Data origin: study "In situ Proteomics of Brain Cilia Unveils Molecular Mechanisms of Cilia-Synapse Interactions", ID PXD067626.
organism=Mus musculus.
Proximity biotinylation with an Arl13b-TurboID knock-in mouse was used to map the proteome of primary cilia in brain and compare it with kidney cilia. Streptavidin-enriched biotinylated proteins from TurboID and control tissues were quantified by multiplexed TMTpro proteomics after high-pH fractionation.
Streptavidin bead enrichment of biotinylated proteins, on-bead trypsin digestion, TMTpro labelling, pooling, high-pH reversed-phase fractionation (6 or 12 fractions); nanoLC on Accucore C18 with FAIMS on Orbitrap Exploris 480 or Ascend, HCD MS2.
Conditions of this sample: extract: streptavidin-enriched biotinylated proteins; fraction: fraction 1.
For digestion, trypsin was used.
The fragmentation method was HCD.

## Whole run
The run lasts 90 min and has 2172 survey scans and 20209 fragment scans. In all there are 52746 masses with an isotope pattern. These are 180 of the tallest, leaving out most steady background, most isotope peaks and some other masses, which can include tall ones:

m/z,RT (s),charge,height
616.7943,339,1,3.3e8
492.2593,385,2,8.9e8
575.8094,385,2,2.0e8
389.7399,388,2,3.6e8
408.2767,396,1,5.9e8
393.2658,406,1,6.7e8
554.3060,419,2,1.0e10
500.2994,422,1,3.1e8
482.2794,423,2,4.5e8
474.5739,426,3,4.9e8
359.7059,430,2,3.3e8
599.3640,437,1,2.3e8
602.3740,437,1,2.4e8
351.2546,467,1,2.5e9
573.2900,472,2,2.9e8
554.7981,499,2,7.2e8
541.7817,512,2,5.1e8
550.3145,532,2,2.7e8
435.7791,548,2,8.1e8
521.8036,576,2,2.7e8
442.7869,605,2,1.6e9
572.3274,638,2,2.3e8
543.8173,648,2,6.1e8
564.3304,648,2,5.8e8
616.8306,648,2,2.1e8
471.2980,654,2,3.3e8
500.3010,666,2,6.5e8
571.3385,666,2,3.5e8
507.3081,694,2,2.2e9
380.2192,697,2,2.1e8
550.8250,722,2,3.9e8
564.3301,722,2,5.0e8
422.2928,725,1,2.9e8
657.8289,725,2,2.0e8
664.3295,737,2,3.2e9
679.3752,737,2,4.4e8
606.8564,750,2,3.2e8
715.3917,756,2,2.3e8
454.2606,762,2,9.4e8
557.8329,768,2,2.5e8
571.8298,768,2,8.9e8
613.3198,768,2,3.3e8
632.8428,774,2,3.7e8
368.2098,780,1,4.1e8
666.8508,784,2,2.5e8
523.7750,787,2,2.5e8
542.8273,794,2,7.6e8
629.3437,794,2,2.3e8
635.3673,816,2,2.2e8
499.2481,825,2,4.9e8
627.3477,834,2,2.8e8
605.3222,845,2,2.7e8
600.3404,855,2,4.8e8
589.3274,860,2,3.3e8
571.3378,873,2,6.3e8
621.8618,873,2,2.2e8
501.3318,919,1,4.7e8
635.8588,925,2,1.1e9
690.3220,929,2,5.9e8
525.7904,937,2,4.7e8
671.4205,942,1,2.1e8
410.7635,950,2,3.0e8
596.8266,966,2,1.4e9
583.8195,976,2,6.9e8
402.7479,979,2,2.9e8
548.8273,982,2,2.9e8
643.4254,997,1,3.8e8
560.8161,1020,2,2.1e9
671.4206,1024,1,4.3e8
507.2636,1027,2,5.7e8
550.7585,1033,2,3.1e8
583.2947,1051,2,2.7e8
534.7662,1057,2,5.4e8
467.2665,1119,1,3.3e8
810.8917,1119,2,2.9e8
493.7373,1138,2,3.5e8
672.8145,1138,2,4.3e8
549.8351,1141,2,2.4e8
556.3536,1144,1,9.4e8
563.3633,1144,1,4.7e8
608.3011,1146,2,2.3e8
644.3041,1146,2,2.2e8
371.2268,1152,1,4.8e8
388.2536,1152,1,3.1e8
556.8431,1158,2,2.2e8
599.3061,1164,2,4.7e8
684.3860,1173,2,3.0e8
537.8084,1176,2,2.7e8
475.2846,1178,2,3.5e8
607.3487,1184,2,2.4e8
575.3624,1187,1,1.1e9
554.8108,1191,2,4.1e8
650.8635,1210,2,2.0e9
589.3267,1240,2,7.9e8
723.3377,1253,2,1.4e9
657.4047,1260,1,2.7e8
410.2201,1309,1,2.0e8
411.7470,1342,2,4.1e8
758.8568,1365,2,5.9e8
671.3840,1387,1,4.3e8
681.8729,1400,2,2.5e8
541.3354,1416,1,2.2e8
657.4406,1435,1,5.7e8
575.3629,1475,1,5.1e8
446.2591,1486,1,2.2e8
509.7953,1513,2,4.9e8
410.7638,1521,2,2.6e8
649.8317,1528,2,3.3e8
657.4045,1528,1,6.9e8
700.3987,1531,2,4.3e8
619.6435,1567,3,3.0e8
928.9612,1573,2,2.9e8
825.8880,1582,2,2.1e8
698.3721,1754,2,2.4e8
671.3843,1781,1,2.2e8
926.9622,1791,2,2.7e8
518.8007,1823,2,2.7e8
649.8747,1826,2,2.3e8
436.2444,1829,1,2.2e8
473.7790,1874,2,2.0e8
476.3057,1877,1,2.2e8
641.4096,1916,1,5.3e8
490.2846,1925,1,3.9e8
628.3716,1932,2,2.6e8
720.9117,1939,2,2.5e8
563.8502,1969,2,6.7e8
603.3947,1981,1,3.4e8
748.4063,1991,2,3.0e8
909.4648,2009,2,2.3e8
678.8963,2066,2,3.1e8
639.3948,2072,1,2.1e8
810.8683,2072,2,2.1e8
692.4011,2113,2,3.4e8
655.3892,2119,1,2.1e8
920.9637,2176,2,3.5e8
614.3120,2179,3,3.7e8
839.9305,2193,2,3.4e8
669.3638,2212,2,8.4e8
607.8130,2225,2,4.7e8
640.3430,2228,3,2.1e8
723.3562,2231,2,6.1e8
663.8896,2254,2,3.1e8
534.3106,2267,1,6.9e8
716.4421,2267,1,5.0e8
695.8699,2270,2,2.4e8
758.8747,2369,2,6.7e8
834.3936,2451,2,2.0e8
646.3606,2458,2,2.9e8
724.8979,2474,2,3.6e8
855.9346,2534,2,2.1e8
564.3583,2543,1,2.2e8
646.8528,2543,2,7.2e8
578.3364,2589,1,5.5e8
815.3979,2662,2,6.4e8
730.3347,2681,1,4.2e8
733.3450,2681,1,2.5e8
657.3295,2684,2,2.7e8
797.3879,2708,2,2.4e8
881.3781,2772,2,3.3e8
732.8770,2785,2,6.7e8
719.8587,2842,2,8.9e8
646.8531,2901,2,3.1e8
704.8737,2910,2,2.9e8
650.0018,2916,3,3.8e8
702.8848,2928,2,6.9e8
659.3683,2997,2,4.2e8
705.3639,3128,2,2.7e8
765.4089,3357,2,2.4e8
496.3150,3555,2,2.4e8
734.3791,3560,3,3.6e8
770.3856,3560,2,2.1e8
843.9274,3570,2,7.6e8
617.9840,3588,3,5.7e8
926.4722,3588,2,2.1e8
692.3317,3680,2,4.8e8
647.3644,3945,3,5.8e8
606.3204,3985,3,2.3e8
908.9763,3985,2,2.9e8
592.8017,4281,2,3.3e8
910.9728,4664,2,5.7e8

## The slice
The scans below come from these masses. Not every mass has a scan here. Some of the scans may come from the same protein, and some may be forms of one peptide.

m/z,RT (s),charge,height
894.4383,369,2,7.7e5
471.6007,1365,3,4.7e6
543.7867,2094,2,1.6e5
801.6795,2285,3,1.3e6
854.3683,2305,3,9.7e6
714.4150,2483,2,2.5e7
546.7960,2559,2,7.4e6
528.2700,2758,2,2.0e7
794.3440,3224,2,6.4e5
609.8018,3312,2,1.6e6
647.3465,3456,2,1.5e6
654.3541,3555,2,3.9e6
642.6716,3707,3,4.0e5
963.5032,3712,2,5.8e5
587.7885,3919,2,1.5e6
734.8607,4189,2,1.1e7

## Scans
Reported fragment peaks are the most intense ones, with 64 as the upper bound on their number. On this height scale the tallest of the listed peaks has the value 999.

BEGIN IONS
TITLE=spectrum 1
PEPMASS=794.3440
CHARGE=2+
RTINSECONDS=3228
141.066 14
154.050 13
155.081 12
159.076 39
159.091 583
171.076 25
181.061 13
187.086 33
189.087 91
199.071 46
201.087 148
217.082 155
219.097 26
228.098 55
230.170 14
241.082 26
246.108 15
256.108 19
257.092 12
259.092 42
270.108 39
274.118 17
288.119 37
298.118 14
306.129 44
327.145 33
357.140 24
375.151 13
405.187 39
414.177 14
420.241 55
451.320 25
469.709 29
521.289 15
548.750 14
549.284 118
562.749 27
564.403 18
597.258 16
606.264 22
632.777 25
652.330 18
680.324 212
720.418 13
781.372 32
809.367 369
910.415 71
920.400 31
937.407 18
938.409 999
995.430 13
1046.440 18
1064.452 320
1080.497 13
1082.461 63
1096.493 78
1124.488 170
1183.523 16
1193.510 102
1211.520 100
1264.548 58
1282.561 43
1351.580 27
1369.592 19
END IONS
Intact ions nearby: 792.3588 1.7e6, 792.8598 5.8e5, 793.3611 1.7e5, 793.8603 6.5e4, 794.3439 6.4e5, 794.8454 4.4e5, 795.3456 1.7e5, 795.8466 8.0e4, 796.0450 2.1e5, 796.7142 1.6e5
Fragment ions:
219.097	y2 +EA
306.129	y3 +S
420.241	b1 +[TMTpro]-D
549.284	b2 +E
680.324	b3 +M
809.367	b4 +E
938.409	b5 +E
1124.488	b6 +W
1211.520	b7 +S
1282.561	b8 +A
1369.592	b9 +S
201.087	y2-H2O
288.119	y3-H2O
920.400	b5-H2O
1193.510	b7-H2O
1264.548	b8-H2O
1351.580	b9-H2O
521.289	a2
652.330	a3
781.372	a4
910.415	a5
1096.493	a6
1183.523	a7
141.066	int. SA-H2O
159.076	int. SA
189.087	int. SE-CO
199.071	int. SE-H2O
217.082	int. SE
228.098	int. SAS-H2O
241.082	int. EE-H2O
246.108	int. SAS
256.108	int. WS-H2O
259.092	int. EE
274.118	int. WS
375.151	int. SASE
159.091	imm(W)
Possible sequences:
#1 [TMTpro]-DEMEEWSASEA - almost certain

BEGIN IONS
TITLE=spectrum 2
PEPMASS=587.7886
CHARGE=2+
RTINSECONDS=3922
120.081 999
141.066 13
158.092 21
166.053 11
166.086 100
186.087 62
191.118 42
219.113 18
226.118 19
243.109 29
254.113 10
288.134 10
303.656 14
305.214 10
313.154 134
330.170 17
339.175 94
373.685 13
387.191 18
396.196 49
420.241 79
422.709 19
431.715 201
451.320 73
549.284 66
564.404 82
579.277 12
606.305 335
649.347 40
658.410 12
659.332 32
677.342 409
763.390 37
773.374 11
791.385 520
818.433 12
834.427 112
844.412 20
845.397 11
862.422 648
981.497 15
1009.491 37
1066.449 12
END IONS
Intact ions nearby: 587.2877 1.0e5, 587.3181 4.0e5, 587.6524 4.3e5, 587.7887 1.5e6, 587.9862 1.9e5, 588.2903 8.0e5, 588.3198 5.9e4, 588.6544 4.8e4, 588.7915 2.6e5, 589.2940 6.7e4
Fragment ions:
166.086	y1 +F
313.154	y2 +F
420.241	b1 +[TMTpro]-D
549.284	b2 +E
606.305	b3 +G
677.342	b4 +A
791.385	b5 +N
862.422	b6 +A
1009.491	b7 +F
659.332	b4-H2O
773.374	b5-H2O
844.412	b6-H2O
845.397	b6-NH3
649.347	a4
763.390	a5
834.427	a6
981.497	a7
579.277	parent-NH3^2
158.092	int. AN-CO
186.087	int. AN
191.118	int. AF-CO
219.113	int. AF
243.109	int. GAN
120.081	imm(F)
305.214	intact tag
Possible sequences:
#1 [TMTpro]-DEGANAFF - almost certain

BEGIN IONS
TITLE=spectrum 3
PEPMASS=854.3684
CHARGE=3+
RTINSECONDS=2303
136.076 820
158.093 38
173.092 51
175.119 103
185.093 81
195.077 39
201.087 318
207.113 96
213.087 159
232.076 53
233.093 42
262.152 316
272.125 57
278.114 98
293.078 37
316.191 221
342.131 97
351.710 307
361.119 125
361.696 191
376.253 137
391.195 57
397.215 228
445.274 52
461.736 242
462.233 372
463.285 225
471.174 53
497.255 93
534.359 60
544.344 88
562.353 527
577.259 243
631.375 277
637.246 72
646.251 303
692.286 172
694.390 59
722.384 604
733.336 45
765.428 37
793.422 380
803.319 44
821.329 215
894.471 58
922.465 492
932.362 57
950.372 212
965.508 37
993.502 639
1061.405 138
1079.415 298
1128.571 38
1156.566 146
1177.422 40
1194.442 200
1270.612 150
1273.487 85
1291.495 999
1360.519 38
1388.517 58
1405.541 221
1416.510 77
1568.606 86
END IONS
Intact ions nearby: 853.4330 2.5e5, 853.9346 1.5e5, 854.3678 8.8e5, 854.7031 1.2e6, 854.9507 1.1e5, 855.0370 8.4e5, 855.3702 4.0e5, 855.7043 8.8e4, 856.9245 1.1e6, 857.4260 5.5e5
Fragment ions:
175.119	y1 +R
262.152	y2 +S
391.195	y3 +E
462.233	y4 +A
577.259	y5 +D
692.286	y6 +D
821.329	y7 +E
950.372	y8 +E
1079.415	y9 +E
1194.442	y10 +D
1291.495	y11 +P
646.251	y11^2
1405.541	y12 +N
1568.606	y13 +Y
376.253	b1 +[TMTpro]-A
463.285	b2 +S
562.353	b3 +V
722.384	b4 +C[Carbamidomethyl]
793.422	b5 +A
922.465	b6 +E
993.502	b7 +A
1156.566	b8 +Y
1270.612	b9 +N
158.093	y1-NH3
803.319	y7-H2O
932.362	y8-H2O
1061.405	y9-H2O
1177.422	y10-NH3
1273.487	y11-H2O
637.246	y11-H2O^2
1388.517	y12-NH3
445.274	b2-H2O
544.344	b3-H2O
534.359	a3
694.390	a4
765.428	a5
894.471	a6
965.508	a7
1128.571	a8
173.092	int. AE-CO
185.093	int. PD-CO
201.087	int. AE
213.087	int. PD
232.076	int. C[Carbamidomethyl]A
272.125	int. AEA
278.114	int. YN
342.131	int. PDE
361.119	int. C[Carbamidomethyl]AE
471.174	int. PDEE
136.076	imm(Y)
Possible sequences:
#1 [TMTpro]-ASVC[Carbamidomethyl]AEAYNPDEEEDDAESR - almost certain

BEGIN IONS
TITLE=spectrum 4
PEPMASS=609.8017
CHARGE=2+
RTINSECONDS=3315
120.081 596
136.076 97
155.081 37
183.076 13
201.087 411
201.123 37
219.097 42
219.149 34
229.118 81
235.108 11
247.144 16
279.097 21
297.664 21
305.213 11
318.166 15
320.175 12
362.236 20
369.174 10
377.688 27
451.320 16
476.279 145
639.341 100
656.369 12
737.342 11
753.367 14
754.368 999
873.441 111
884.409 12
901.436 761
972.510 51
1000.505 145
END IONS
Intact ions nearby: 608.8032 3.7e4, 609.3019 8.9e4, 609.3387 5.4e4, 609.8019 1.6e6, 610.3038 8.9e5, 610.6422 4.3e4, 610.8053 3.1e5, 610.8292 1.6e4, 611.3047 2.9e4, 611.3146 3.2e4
Fragment ions:
219.097	y2 +EA
318.166	y3 +V
362.236	b1 +[TMTpro]-G
476.279	b2 +N
639.341	b3 +Y
754.368	b4 +D
901.436	b5 +F
1000.505	b6 +V
201.087	y2-H2O
737.342	b4-NH3
884.409	b5-NH3
873.441	a5
972.510	a6
201.123	int. VE-CO
219.149	int. FV-CO
229.118	int. VE
247.144	int. FV
279.097	int. YD
120.081	imm(F)
136.076	imm(Y)
305.213	intact tag
Possible sequences:
#1 [TMTpro]-GNYDFVEA - almost certain

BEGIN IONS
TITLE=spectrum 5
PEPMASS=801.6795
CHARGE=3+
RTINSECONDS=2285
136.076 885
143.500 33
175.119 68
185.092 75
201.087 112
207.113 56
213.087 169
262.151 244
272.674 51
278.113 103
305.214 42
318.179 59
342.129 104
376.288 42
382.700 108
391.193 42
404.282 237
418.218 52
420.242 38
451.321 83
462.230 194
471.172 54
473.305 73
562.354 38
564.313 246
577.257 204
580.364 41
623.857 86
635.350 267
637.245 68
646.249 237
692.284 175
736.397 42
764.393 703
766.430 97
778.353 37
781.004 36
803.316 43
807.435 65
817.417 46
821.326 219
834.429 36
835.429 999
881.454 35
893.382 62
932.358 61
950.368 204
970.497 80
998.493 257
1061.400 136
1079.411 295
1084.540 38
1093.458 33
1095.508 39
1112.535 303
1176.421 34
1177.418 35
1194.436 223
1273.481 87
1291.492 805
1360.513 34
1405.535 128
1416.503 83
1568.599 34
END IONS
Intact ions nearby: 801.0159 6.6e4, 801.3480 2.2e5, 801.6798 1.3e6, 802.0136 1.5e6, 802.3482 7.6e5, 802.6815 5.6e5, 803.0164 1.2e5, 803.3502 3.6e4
Relative to scan 3, this peptide measures about 158.07 Da lighter. The peaks in common include that scan's y7, y8, y9, y10, y11, y11^2, y12 and y13. Shifted by that mass: scan 3's b3 to 404.282 (b1 here), b4 to 564.313 (b2 here), b5 to 635.350 (b3 here), b6 to 764.393 (b4 here), b7 to 835.429 (b5 here).
Fragment ions:
175.119	y1 +R
262.151	y2 +S
391.193	y3 +E
462.230	y4 +A
577.257	y5 +D
692.284	y6 +D
821.326	y7 +E
950.368	y8 +E
1079.411	y9 +E
1194.436	y10 +D
1291.492	y11 +P
646.249	y11^2
1405.535	y12 +N
1568.599	y13 +Y
404.282	b1 +[TMTpro]-V
564.313	b2 +C[Carbamidomethyl]
635.350	b3 +A
764.393	b4 +E
835.429	b5 +A
998.493	b6 +Y
1112.535	b7 +N
803.316	y7-H2O
932.358	y8-H2O
1061.400	y9-H2O
1176.421	y10-H2O
1177.418	y10-NH3
1273.481	y11-H2O
637.245	y11-H2O^2
817.417	b5-H2O
1095.508	b7-NH3
376.288	a1
736.397	a4
807.435	a5
970.497	a6
1084.540	a7
185.092	int. PD-CO
201.087	int. AE
213.087	int. PD
278.113	int. YN
342.129	int. PDE
471.172	int. PDEE
136.076	imm(Y)
305.214	intact tag
Possible sequences:
#1 [TMTpro]-VC[Carbamidomethyl]AEAYNPDEEEDDAESR - almost certain

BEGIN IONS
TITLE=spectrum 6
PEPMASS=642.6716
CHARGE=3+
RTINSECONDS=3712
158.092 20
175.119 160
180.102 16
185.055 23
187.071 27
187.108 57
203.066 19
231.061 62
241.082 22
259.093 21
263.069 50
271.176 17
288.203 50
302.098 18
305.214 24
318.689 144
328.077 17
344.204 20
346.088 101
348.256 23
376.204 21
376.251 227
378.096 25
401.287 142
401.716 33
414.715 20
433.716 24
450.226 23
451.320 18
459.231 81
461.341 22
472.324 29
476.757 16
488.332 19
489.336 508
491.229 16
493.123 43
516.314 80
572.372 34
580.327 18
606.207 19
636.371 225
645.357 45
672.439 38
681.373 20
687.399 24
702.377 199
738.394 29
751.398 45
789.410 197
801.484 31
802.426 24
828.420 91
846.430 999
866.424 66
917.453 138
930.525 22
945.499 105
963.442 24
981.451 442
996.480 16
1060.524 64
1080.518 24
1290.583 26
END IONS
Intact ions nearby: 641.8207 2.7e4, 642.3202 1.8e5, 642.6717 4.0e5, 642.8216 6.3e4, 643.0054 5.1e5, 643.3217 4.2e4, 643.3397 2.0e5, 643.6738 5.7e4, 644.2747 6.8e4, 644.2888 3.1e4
Fragment ions:
175.119	y1 +R
288.203	y2 +L
401.287	y3 +I
472.324	y4 +A
672.439	y6 +SL
801.484	y7 +E
930.525	y8 +E
580.327	b3 +[TMTpro]-TSS
681.373	b4 +T
738.394	b5 +G
996.480	b7 +EE
158.092	y1-NH3
271.176	y2-NH3
305.214	intact tag
Possible sequences:
#1 [TMTpro]-TSSTGEEEESLAILR - highly likely

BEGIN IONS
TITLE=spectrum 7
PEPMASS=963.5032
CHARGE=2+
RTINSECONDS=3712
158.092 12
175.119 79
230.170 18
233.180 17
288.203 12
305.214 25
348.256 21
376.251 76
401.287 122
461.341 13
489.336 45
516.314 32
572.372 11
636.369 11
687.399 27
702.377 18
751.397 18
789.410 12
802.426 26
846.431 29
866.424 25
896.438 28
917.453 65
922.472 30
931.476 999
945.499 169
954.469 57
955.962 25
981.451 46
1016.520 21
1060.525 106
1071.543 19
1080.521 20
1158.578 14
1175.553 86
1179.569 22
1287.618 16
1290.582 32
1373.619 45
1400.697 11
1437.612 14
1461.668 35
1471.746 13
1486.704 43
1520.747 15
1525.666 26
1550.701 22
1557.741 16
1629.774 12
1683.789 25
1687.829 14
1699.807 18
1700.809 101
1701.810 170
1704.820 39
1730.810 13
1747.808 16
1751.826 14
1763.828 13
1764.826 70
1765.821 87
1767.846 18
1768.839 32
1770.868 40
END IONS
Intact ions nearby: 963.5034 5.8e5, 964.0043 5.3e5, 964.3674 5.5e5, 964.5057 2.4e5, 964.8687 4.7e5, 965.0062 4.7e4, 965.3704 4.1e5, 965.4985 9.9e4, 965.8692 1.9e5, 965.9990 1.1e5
Same neutral mass as scan 6, in a different charge state and at about the same time. Shared peaks include that scan's y1, y2 and y3.
Fragment ions:
175.119	y1 +R
288.203	y2 +L
401.287	y3 +I
1520.747	y14
158.092	y1-NH3
305.214	intact tag
Possible sequences:
#1 [TMTpro]-TSSTGEEEESLAILR - highly likely

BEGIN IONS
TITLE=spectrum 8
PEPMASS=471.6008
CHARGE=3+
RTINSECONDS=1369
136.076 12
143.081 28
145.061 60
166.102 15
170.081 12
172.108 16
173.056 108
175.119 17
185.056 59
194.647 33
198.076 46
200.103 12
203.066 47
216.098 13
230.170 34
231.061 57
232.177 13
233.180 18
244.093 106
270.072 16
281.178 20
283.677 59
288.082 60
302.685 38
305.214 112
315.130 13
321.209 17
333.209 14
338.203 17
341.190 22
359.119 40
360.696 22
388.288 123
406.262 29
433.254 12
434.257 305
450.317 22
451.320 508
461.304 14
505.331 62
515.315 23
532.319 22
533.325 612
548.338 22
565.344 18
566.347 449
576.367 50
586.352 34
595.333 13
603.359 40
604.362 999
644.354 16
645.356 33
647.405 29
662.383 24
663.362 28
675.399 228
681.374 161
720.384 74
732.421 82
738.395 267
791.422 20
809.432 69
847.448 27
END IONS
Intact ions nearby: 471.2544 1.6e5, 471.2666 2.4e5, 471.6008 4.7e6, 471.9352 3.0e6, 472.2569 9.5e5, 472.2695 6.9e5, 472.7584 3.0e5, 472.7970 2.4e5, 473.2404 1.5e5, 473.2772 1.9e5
Fragment ions:
451.320	y1 +K[TMTpro]
566.347	y2 +D
283.677	y2^2
681.374	y3 +D
341.190	y3^2
738.395	y4 +G
809.432	y5 +A
604.362	b3 +[TMTpro]-IGE
675.399	b4 +A
732.421	b5 +G
847.448	b6 +D
548.338	y2-H2O
663.362	y3-H2O
720.384	y4-H2O
360.696	y4-H2O^2
791.422	y5-H2O
586.352	b3-H2O
576.367	a3
647.405	a4
145.061	int. GD-CO
173.056	int. GD
203.066	int. DD-CO
231.061	int. DD
244.093	int. AGD
288.082	int. GDD
315.130	int. GEAG
359.119	int. AGDD
305.214	intact tag
Possible sequences:
#1 [TMTpro]-IGEAGDDK[TMTpro] - almost certain

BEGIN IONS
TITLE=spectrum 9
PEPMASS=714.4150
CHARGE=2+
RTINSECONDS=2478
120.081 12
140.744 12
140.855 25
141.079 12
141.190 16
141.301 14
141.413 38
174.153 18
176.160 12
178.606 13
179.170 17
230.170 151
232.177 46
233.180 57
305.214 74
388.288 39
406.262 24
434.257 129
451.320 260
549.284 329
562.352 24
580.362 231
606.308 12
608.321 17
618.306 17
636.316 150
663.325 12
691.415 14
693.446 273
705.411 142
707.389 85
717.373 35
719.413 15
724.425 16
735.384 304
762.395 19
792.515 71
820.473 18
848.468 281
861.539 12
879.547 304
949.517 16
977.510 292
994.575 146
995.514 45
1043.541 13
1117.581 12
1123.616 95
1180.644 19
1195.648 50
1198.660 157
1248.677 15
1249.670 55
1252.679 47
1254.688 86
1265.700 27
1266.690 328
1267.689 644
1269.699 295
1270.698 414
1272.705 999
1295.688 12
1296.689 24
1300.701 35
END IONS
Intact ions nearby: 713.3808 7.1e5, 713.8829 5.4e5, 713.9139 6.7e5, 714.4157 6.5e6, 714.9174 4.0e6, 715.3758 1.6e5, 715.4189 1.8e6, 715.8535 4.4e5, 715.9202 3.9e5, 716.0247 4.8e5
Fragment ions:
451.320	y1 +K[TMTpro]
580.362	y2 +E
693.446	y3 +I
792.515	y4 +V
879.547	y5 +S
994.575	y6 +D
434.257	b1 +[TMTpro]-E
549.284	b2 +D
636.316	b3 +S
735.384	b4 +V
848.468	b5 +I
977.510	b6 +E
562.352	y2-H2O
861.539	y5-H2O
618.306	b3-H2O
717.373	b4-H2O
406.262	a1
608.321	a3
707.389	a4
820.473	a5
949.517	a6
705.411	parent-H2O^2
305.214	intact tag
Possible sequences:
#1 [TMTpro]-EDSVIEK[TMTpro] - almost certain

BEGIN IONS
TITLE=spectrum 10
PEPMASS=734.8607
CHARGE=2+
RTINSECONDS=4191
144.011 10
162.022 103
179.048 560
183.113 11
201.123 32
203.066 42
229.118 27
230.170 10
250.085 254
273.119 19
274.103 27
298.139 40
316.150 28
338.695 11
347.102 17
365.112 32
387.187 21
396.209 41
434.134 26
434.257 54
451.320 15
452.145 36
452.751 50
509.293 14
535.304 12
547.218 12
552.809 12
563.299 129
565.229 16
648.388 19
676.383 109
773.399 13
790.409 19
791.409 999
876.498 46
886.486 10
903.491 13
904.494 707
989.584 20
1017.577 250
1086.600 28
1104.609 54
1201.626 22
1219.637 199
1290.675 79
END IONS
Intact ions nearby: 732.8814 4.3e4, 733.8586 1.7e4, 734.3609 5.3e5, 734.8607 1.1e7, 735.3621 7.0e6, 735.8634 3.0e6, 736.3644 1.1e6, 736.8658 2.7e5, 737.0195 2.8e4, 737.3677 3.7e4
Fragment ions:
179.048	y1 +C[Carbamidomethyl]
250.085	y2 +A
365.112	y3 +D
452.145	y4 +S
565.229	y5 +L
434.257	b1 +[TMTpro]-E
563.299	b2 +E
676.383	b3 +I
791.409	b4 +D
904.494	b5 +I
1017.577	b6 +L
1104.609	b7 +S
1219.637	b8 +D
1290.675	b9 +A
347.102	y3-H2O
434.134	y4-H2O
547.218	y5-H2O
773.399	b4-H2O
886.486	b5-H2O
1086.600	b7-H2O
1201.626	b8-H2O
535.304	a2
648.388	a3
876.498	a5
989.584	a6
183.113	int. LS-H2O
201.123	int. LS
203.066	int. SD
229.118	int. ID
274.103	int. SDA
298.139	int. LSD-H2O
316.150	int. LSD
387.187	int. LSDA
Possible sequences:
#1 [TMTpro]-EEIDILSDAC[Carbamidomethyl] - almost certain

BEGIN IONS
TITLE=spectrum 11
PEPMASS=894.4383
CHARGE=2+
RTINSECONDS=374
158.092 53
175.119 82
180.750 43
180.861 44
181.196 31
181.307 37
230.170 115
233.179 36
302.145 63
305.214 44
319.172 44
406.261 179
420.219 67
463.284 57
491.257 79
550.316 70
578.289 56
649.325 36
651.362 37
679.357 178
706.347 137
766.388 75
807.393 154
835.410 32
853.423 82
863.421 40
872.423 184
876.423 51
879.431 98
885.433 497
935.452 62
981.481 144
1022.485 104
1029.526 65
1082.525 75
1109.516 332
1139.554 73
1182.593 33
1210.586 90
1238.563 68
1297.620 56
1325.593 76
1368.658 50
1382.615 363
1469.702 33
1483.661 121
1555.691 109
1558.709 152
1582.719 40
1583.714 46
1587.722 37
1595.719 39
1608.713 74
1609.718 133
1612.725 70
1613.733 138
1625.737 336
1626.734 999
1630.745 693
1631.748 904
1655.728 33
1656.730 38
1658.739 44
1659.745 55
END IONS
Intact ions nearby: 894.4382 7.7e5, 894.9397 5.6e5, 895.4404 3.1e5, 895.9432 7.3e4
Fragment ions:
175.119	y1 +R
319.172	y3 +SG
420.219	y4 +T
491.257	y5 +A
578.289	y6 +S
649.325	y7 +A
706.347	y8 +G
807.393	y9 +T
935.452	y10 +Q
1022.485	y11 +S
1109.516	y12 +S
1238.563	y13 +E
1325.593	y14 +S
1382.615	y15 +G
406.261	b1 +[TMTpro]-T
463.284	b2 +G
550.316	b3 +S
679.357	b4 +E
766.388	b5 +S
853.423	b6 +S
981.481	b7 +Q
1082.525	b8 +T
1139.554	b9 +G
1210.586	b10 +A
1297.620	b11 +S
1368.658	b12 +A
1469.702	b13 +T
158.092	y1-NH3
302.145	y3-NH3
835.410	b6-H2O
651.362	a4
1182.593	a10
885.433	parent-H2O^2
305.214	intact tag
Possible sequences:
#1 [TMTpro]-TGSESSQTGASATSGR - almost certain

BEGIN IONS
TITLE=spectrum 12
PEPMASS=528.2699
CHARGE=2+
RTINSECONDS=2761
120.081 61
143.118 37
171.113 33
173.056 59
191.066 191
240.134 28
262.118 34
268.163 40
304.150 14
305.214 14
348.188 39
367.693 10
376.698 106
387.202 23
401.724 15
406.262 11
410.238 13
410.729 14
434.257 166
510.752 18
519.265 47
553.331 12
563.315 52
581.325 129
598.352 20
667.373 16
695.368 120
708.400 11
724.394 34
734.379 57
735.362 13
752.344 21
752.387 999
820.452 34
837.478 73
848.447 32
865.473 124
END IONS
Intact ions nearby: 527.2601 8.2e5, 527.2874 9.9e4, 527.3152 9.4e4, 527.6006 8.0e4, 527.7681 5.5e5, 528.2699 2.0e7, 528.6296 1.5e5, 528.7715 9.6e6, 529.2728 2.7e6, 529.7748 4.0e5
Fragment ions:
191.066	y2 +GD
304.150	y3 +L
434.257	b1 +[TMTpro]-E
581.325	b2 +F
695.368	b3 +N
752.387	b4 +G
865.473	b5 +L
173.056	y2-H2O
563.315	b2-H2O
734.379	b4-H2O
735.362	b4-NH3
848.447	b5-NH3
406.262	a1
553.331	a2
667.373	a3
724.394	a4
837.478	a5
519.265	parent-H2O^2
143.118	int. GL-CO
171.113	int. GL
262.118	int. FN
120.081	imm(F)
305.214	intact tag
Possible sequences:
#1 [TMTpro]-EFNGLGD - almost certain

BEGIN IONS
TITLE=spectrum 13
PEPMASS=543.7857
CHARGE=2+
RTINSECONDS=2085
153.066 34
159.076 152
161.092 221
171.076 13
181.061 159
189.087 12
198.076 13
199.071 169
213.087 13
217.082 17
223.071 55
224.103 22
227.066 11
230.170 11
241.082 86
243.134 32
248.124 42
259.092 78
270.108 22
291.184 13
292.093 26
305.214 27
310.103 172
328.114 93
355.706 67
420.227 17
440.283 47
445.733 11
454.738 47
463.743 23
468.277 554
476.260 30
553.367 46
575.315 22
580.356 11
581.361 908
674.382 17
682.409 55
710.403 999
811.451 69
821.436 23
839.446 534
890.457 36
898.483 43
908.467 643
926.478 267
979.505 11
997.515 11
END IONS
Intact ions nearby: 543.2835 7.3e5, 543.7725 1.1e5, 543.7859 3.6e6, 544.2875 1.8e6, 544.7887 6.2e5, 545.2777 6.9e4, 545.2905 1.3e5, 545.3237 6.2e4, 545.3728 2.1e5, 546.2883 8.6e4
Fragment ions:
161.092	y2 +AA
248.124	y3 +S
468.277	b1 +[TMTpro]-Y
581.361	b2 +I
710.403	b3 +E
839.446	b4 +E
926.478	b5 +S
997.515	b6 +A
821.436	b4-H2O
908.467	b5-H2O
979.505	b6-H2O
440.283	a1
553.367	a2
682.409	a3
811.451	a4
898.483	a5
159.076	int. SA
189.087	int. ES-CO
199.071	int. ES-H2O
217.082	int. ES
241.082	int. EE-H2O
243.134	int. IE
259.092	int. EE
305.214	intact tag
Possible sequences:
#1 [TMTpro]-YIEESAA - almost certain

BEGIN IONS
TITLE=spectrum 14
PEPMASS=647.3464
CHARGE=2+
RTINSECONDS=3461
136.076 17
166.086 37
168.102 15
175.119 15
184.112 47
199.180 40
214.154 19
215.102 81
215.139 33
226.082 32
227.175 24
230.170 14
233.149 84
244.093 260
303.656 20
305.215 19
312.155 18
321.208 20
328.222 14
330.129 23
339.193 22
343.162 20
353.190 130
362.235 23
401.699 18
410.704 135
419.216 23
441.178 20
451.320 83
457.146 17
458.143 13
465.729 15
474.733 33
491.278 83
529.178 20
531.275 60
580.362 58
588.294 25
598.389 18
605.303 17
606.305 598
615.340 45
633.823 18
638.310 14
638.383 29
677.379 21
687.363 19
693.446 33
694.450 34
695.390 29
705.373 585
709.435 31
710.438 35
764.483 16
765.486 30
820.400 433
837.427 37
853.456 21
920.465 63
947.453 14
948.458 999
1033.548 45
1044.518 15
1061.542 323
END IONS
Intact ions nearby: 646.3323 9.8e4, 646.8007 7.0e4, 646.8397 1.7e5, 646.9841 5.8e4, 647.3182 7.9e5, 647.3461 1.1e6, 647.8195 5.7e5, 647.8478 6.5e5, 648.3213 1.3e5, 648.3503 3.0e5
Fragment ions:
233.149	y2 +IT
362.235	b1 +[TMTpro]-G
491.278	b2 +E
606.305	b3 +D
705.373	b4 +V
820.400	b5 +D
948.458	b6 +Q
1061.542	b7 +L
215.139	y2-H2O
328.222	y3-H2O
588.294	b3-H2O
687.363	b4-H2O
1044.518	b7-NH3
677.379	a4
920.465	a6
1033.548	a7
199.180	int. LI-CO
215.102	int. DV
227.175	int. LI
244.093	int. DQ
330.129	int. DVD
343.162	int. VDQ
305.215	intact tag
Possible sequences:
#1 [TMTpro]-GEDVDQLIT - almost certain

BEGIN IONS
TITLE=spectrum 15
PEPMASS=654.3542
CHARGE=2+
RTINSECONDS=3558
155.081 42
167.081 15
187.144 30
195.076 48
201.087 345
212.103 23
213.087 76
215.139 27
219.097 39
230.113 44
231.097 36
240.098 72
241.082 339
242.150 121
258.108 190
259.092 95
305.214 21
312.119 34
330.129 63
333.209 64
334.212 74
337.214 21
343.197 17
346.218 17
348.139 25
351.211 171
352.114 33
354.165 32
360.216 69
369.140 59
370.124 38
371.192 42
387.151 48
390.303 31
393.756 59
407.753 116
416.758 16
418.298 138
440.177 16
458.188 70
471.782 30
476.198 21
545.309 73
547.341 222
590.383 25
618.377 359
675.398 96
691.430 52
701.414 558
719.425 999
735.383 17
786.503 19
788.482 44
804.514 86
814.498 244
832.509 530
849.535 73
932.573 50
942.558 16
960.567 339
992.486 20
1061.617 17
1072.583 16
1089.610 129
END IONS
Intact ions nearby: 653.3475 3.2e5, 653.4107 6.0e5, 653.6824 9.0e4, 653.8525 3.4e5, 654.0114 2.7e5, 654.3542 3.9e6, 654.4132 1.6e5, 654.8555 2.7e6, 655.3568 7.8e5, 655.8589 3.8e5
Fragment ions:
219.097	y2 +EA
348.139	y3 +E
476.198	y4 +Q
418.298	b1 +[TMTpro]-L
547.341	b2 +E
618.377	b3 +A
719.425	b4 +T
832.509	b5 +L
960.567	b6 +Q
1089.610	b7 +E
201.087	y2-H2O
330.129	y3-H2O
458.188	y4-H2O
701.414	b4-H2O
814.498	b5-H2O
942.558	b6-H2O
1072.583	b7-NH3
390.303	a1
590.383	a3
691.430	a4
804.514	a5
932.573	a6
1061.617	a7
187.144	int. TL-CO
215.139	int. TL
230.113	int. QE-CO
231.097	int. EE-CO
240.098	int. QE-H2O
241.082	int. EE-H2O
242.150	int. LQ
258.108	int. QE
259.092	int. EE
343.197	int. TLQ
369.140	int. QEE-H2O
371.192	int. LQE
387.151	int. QEE
305.214	intact tag
Possible sequences:
#1 [TMTpro]-LEATLQEEA - almost certain

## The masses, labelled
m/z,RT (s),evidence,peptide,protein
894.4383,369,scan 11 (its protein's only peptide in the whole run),[TMTpro]-TGSESSQTGASATSGR,Eif4b (rests on one peptide)
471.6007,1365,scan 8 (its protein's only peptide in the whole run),[TMTpro]-IGEAGDDK[TMTpro],Usp31 (rests on one peptide)
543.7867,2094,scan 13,[TMTpro]-YIEESAA,Letm1
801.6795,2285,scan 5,[TMTpro]-VC[Carbamidomethyl]AEAYNPDEEEDDAESR,Prkar2b
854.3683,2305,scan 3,[TMTpro]-ASVC[Carbamidomethyl]AEAYNPDEEEDDAESR,Prkar2b
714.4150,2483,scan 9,[TMTpro]-EDSVIEK[TMTpro],Letm1
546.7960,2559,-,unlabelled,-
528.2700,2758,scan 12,[TMTpro]-EFNGLGD,Slc25a4
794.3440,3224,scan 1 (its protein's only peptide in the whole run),[TMTpro]-DEMEEWSASEA,Mta2 (or a close relative) (rests on one peptide)
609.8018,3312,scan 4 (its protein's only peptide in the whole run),[TMTpro]-GNYDFVEA,Nceh1 (rests on one peptide)
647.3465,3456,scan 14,[TMTpro]-GEDVDQLIT,Pdxdc1
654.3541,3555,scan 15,[TMTpro]-LEATLQEEA,Letm1
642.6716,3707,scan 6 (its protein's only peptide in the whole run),[TMTpro]-TSSTGEEEESLAILR,Mcf2l (rests on one peptide)
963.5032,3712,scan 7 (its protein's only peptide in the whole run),[TMTpro]-TSSTGEEEESLAILR,Mcf2l (rests on one peptide)
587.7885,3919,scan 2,[TMTpro]-DEGANAFF,Slc25a4
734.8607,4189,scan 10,[TMTpro]-EEIDILSDAC[Carbamidomethyl],Letm1

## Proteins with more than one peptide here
- Scans 2 and 12: 2 peptides of ADP/ATP translocase 1 (Slc25a4, P48962). These scans cover residues 153-159 and 264-271 of its 298 residues.
- Scans 3 and 5: 2 peptides of cAMP-dependent protein kinase type II-beta regulatory subunit (Prkar2b, P31324). These scans cover residues 111-130 of its 416 residues.
- Scans 9, 10, 13 and 15: 4 peptides of Mitochondrial proton/calcium exchanger protein (Letm1, Q9Z2I0). These scans cover residues 115-121, 465-473, 542-551 and 597-603 of its 738 residues.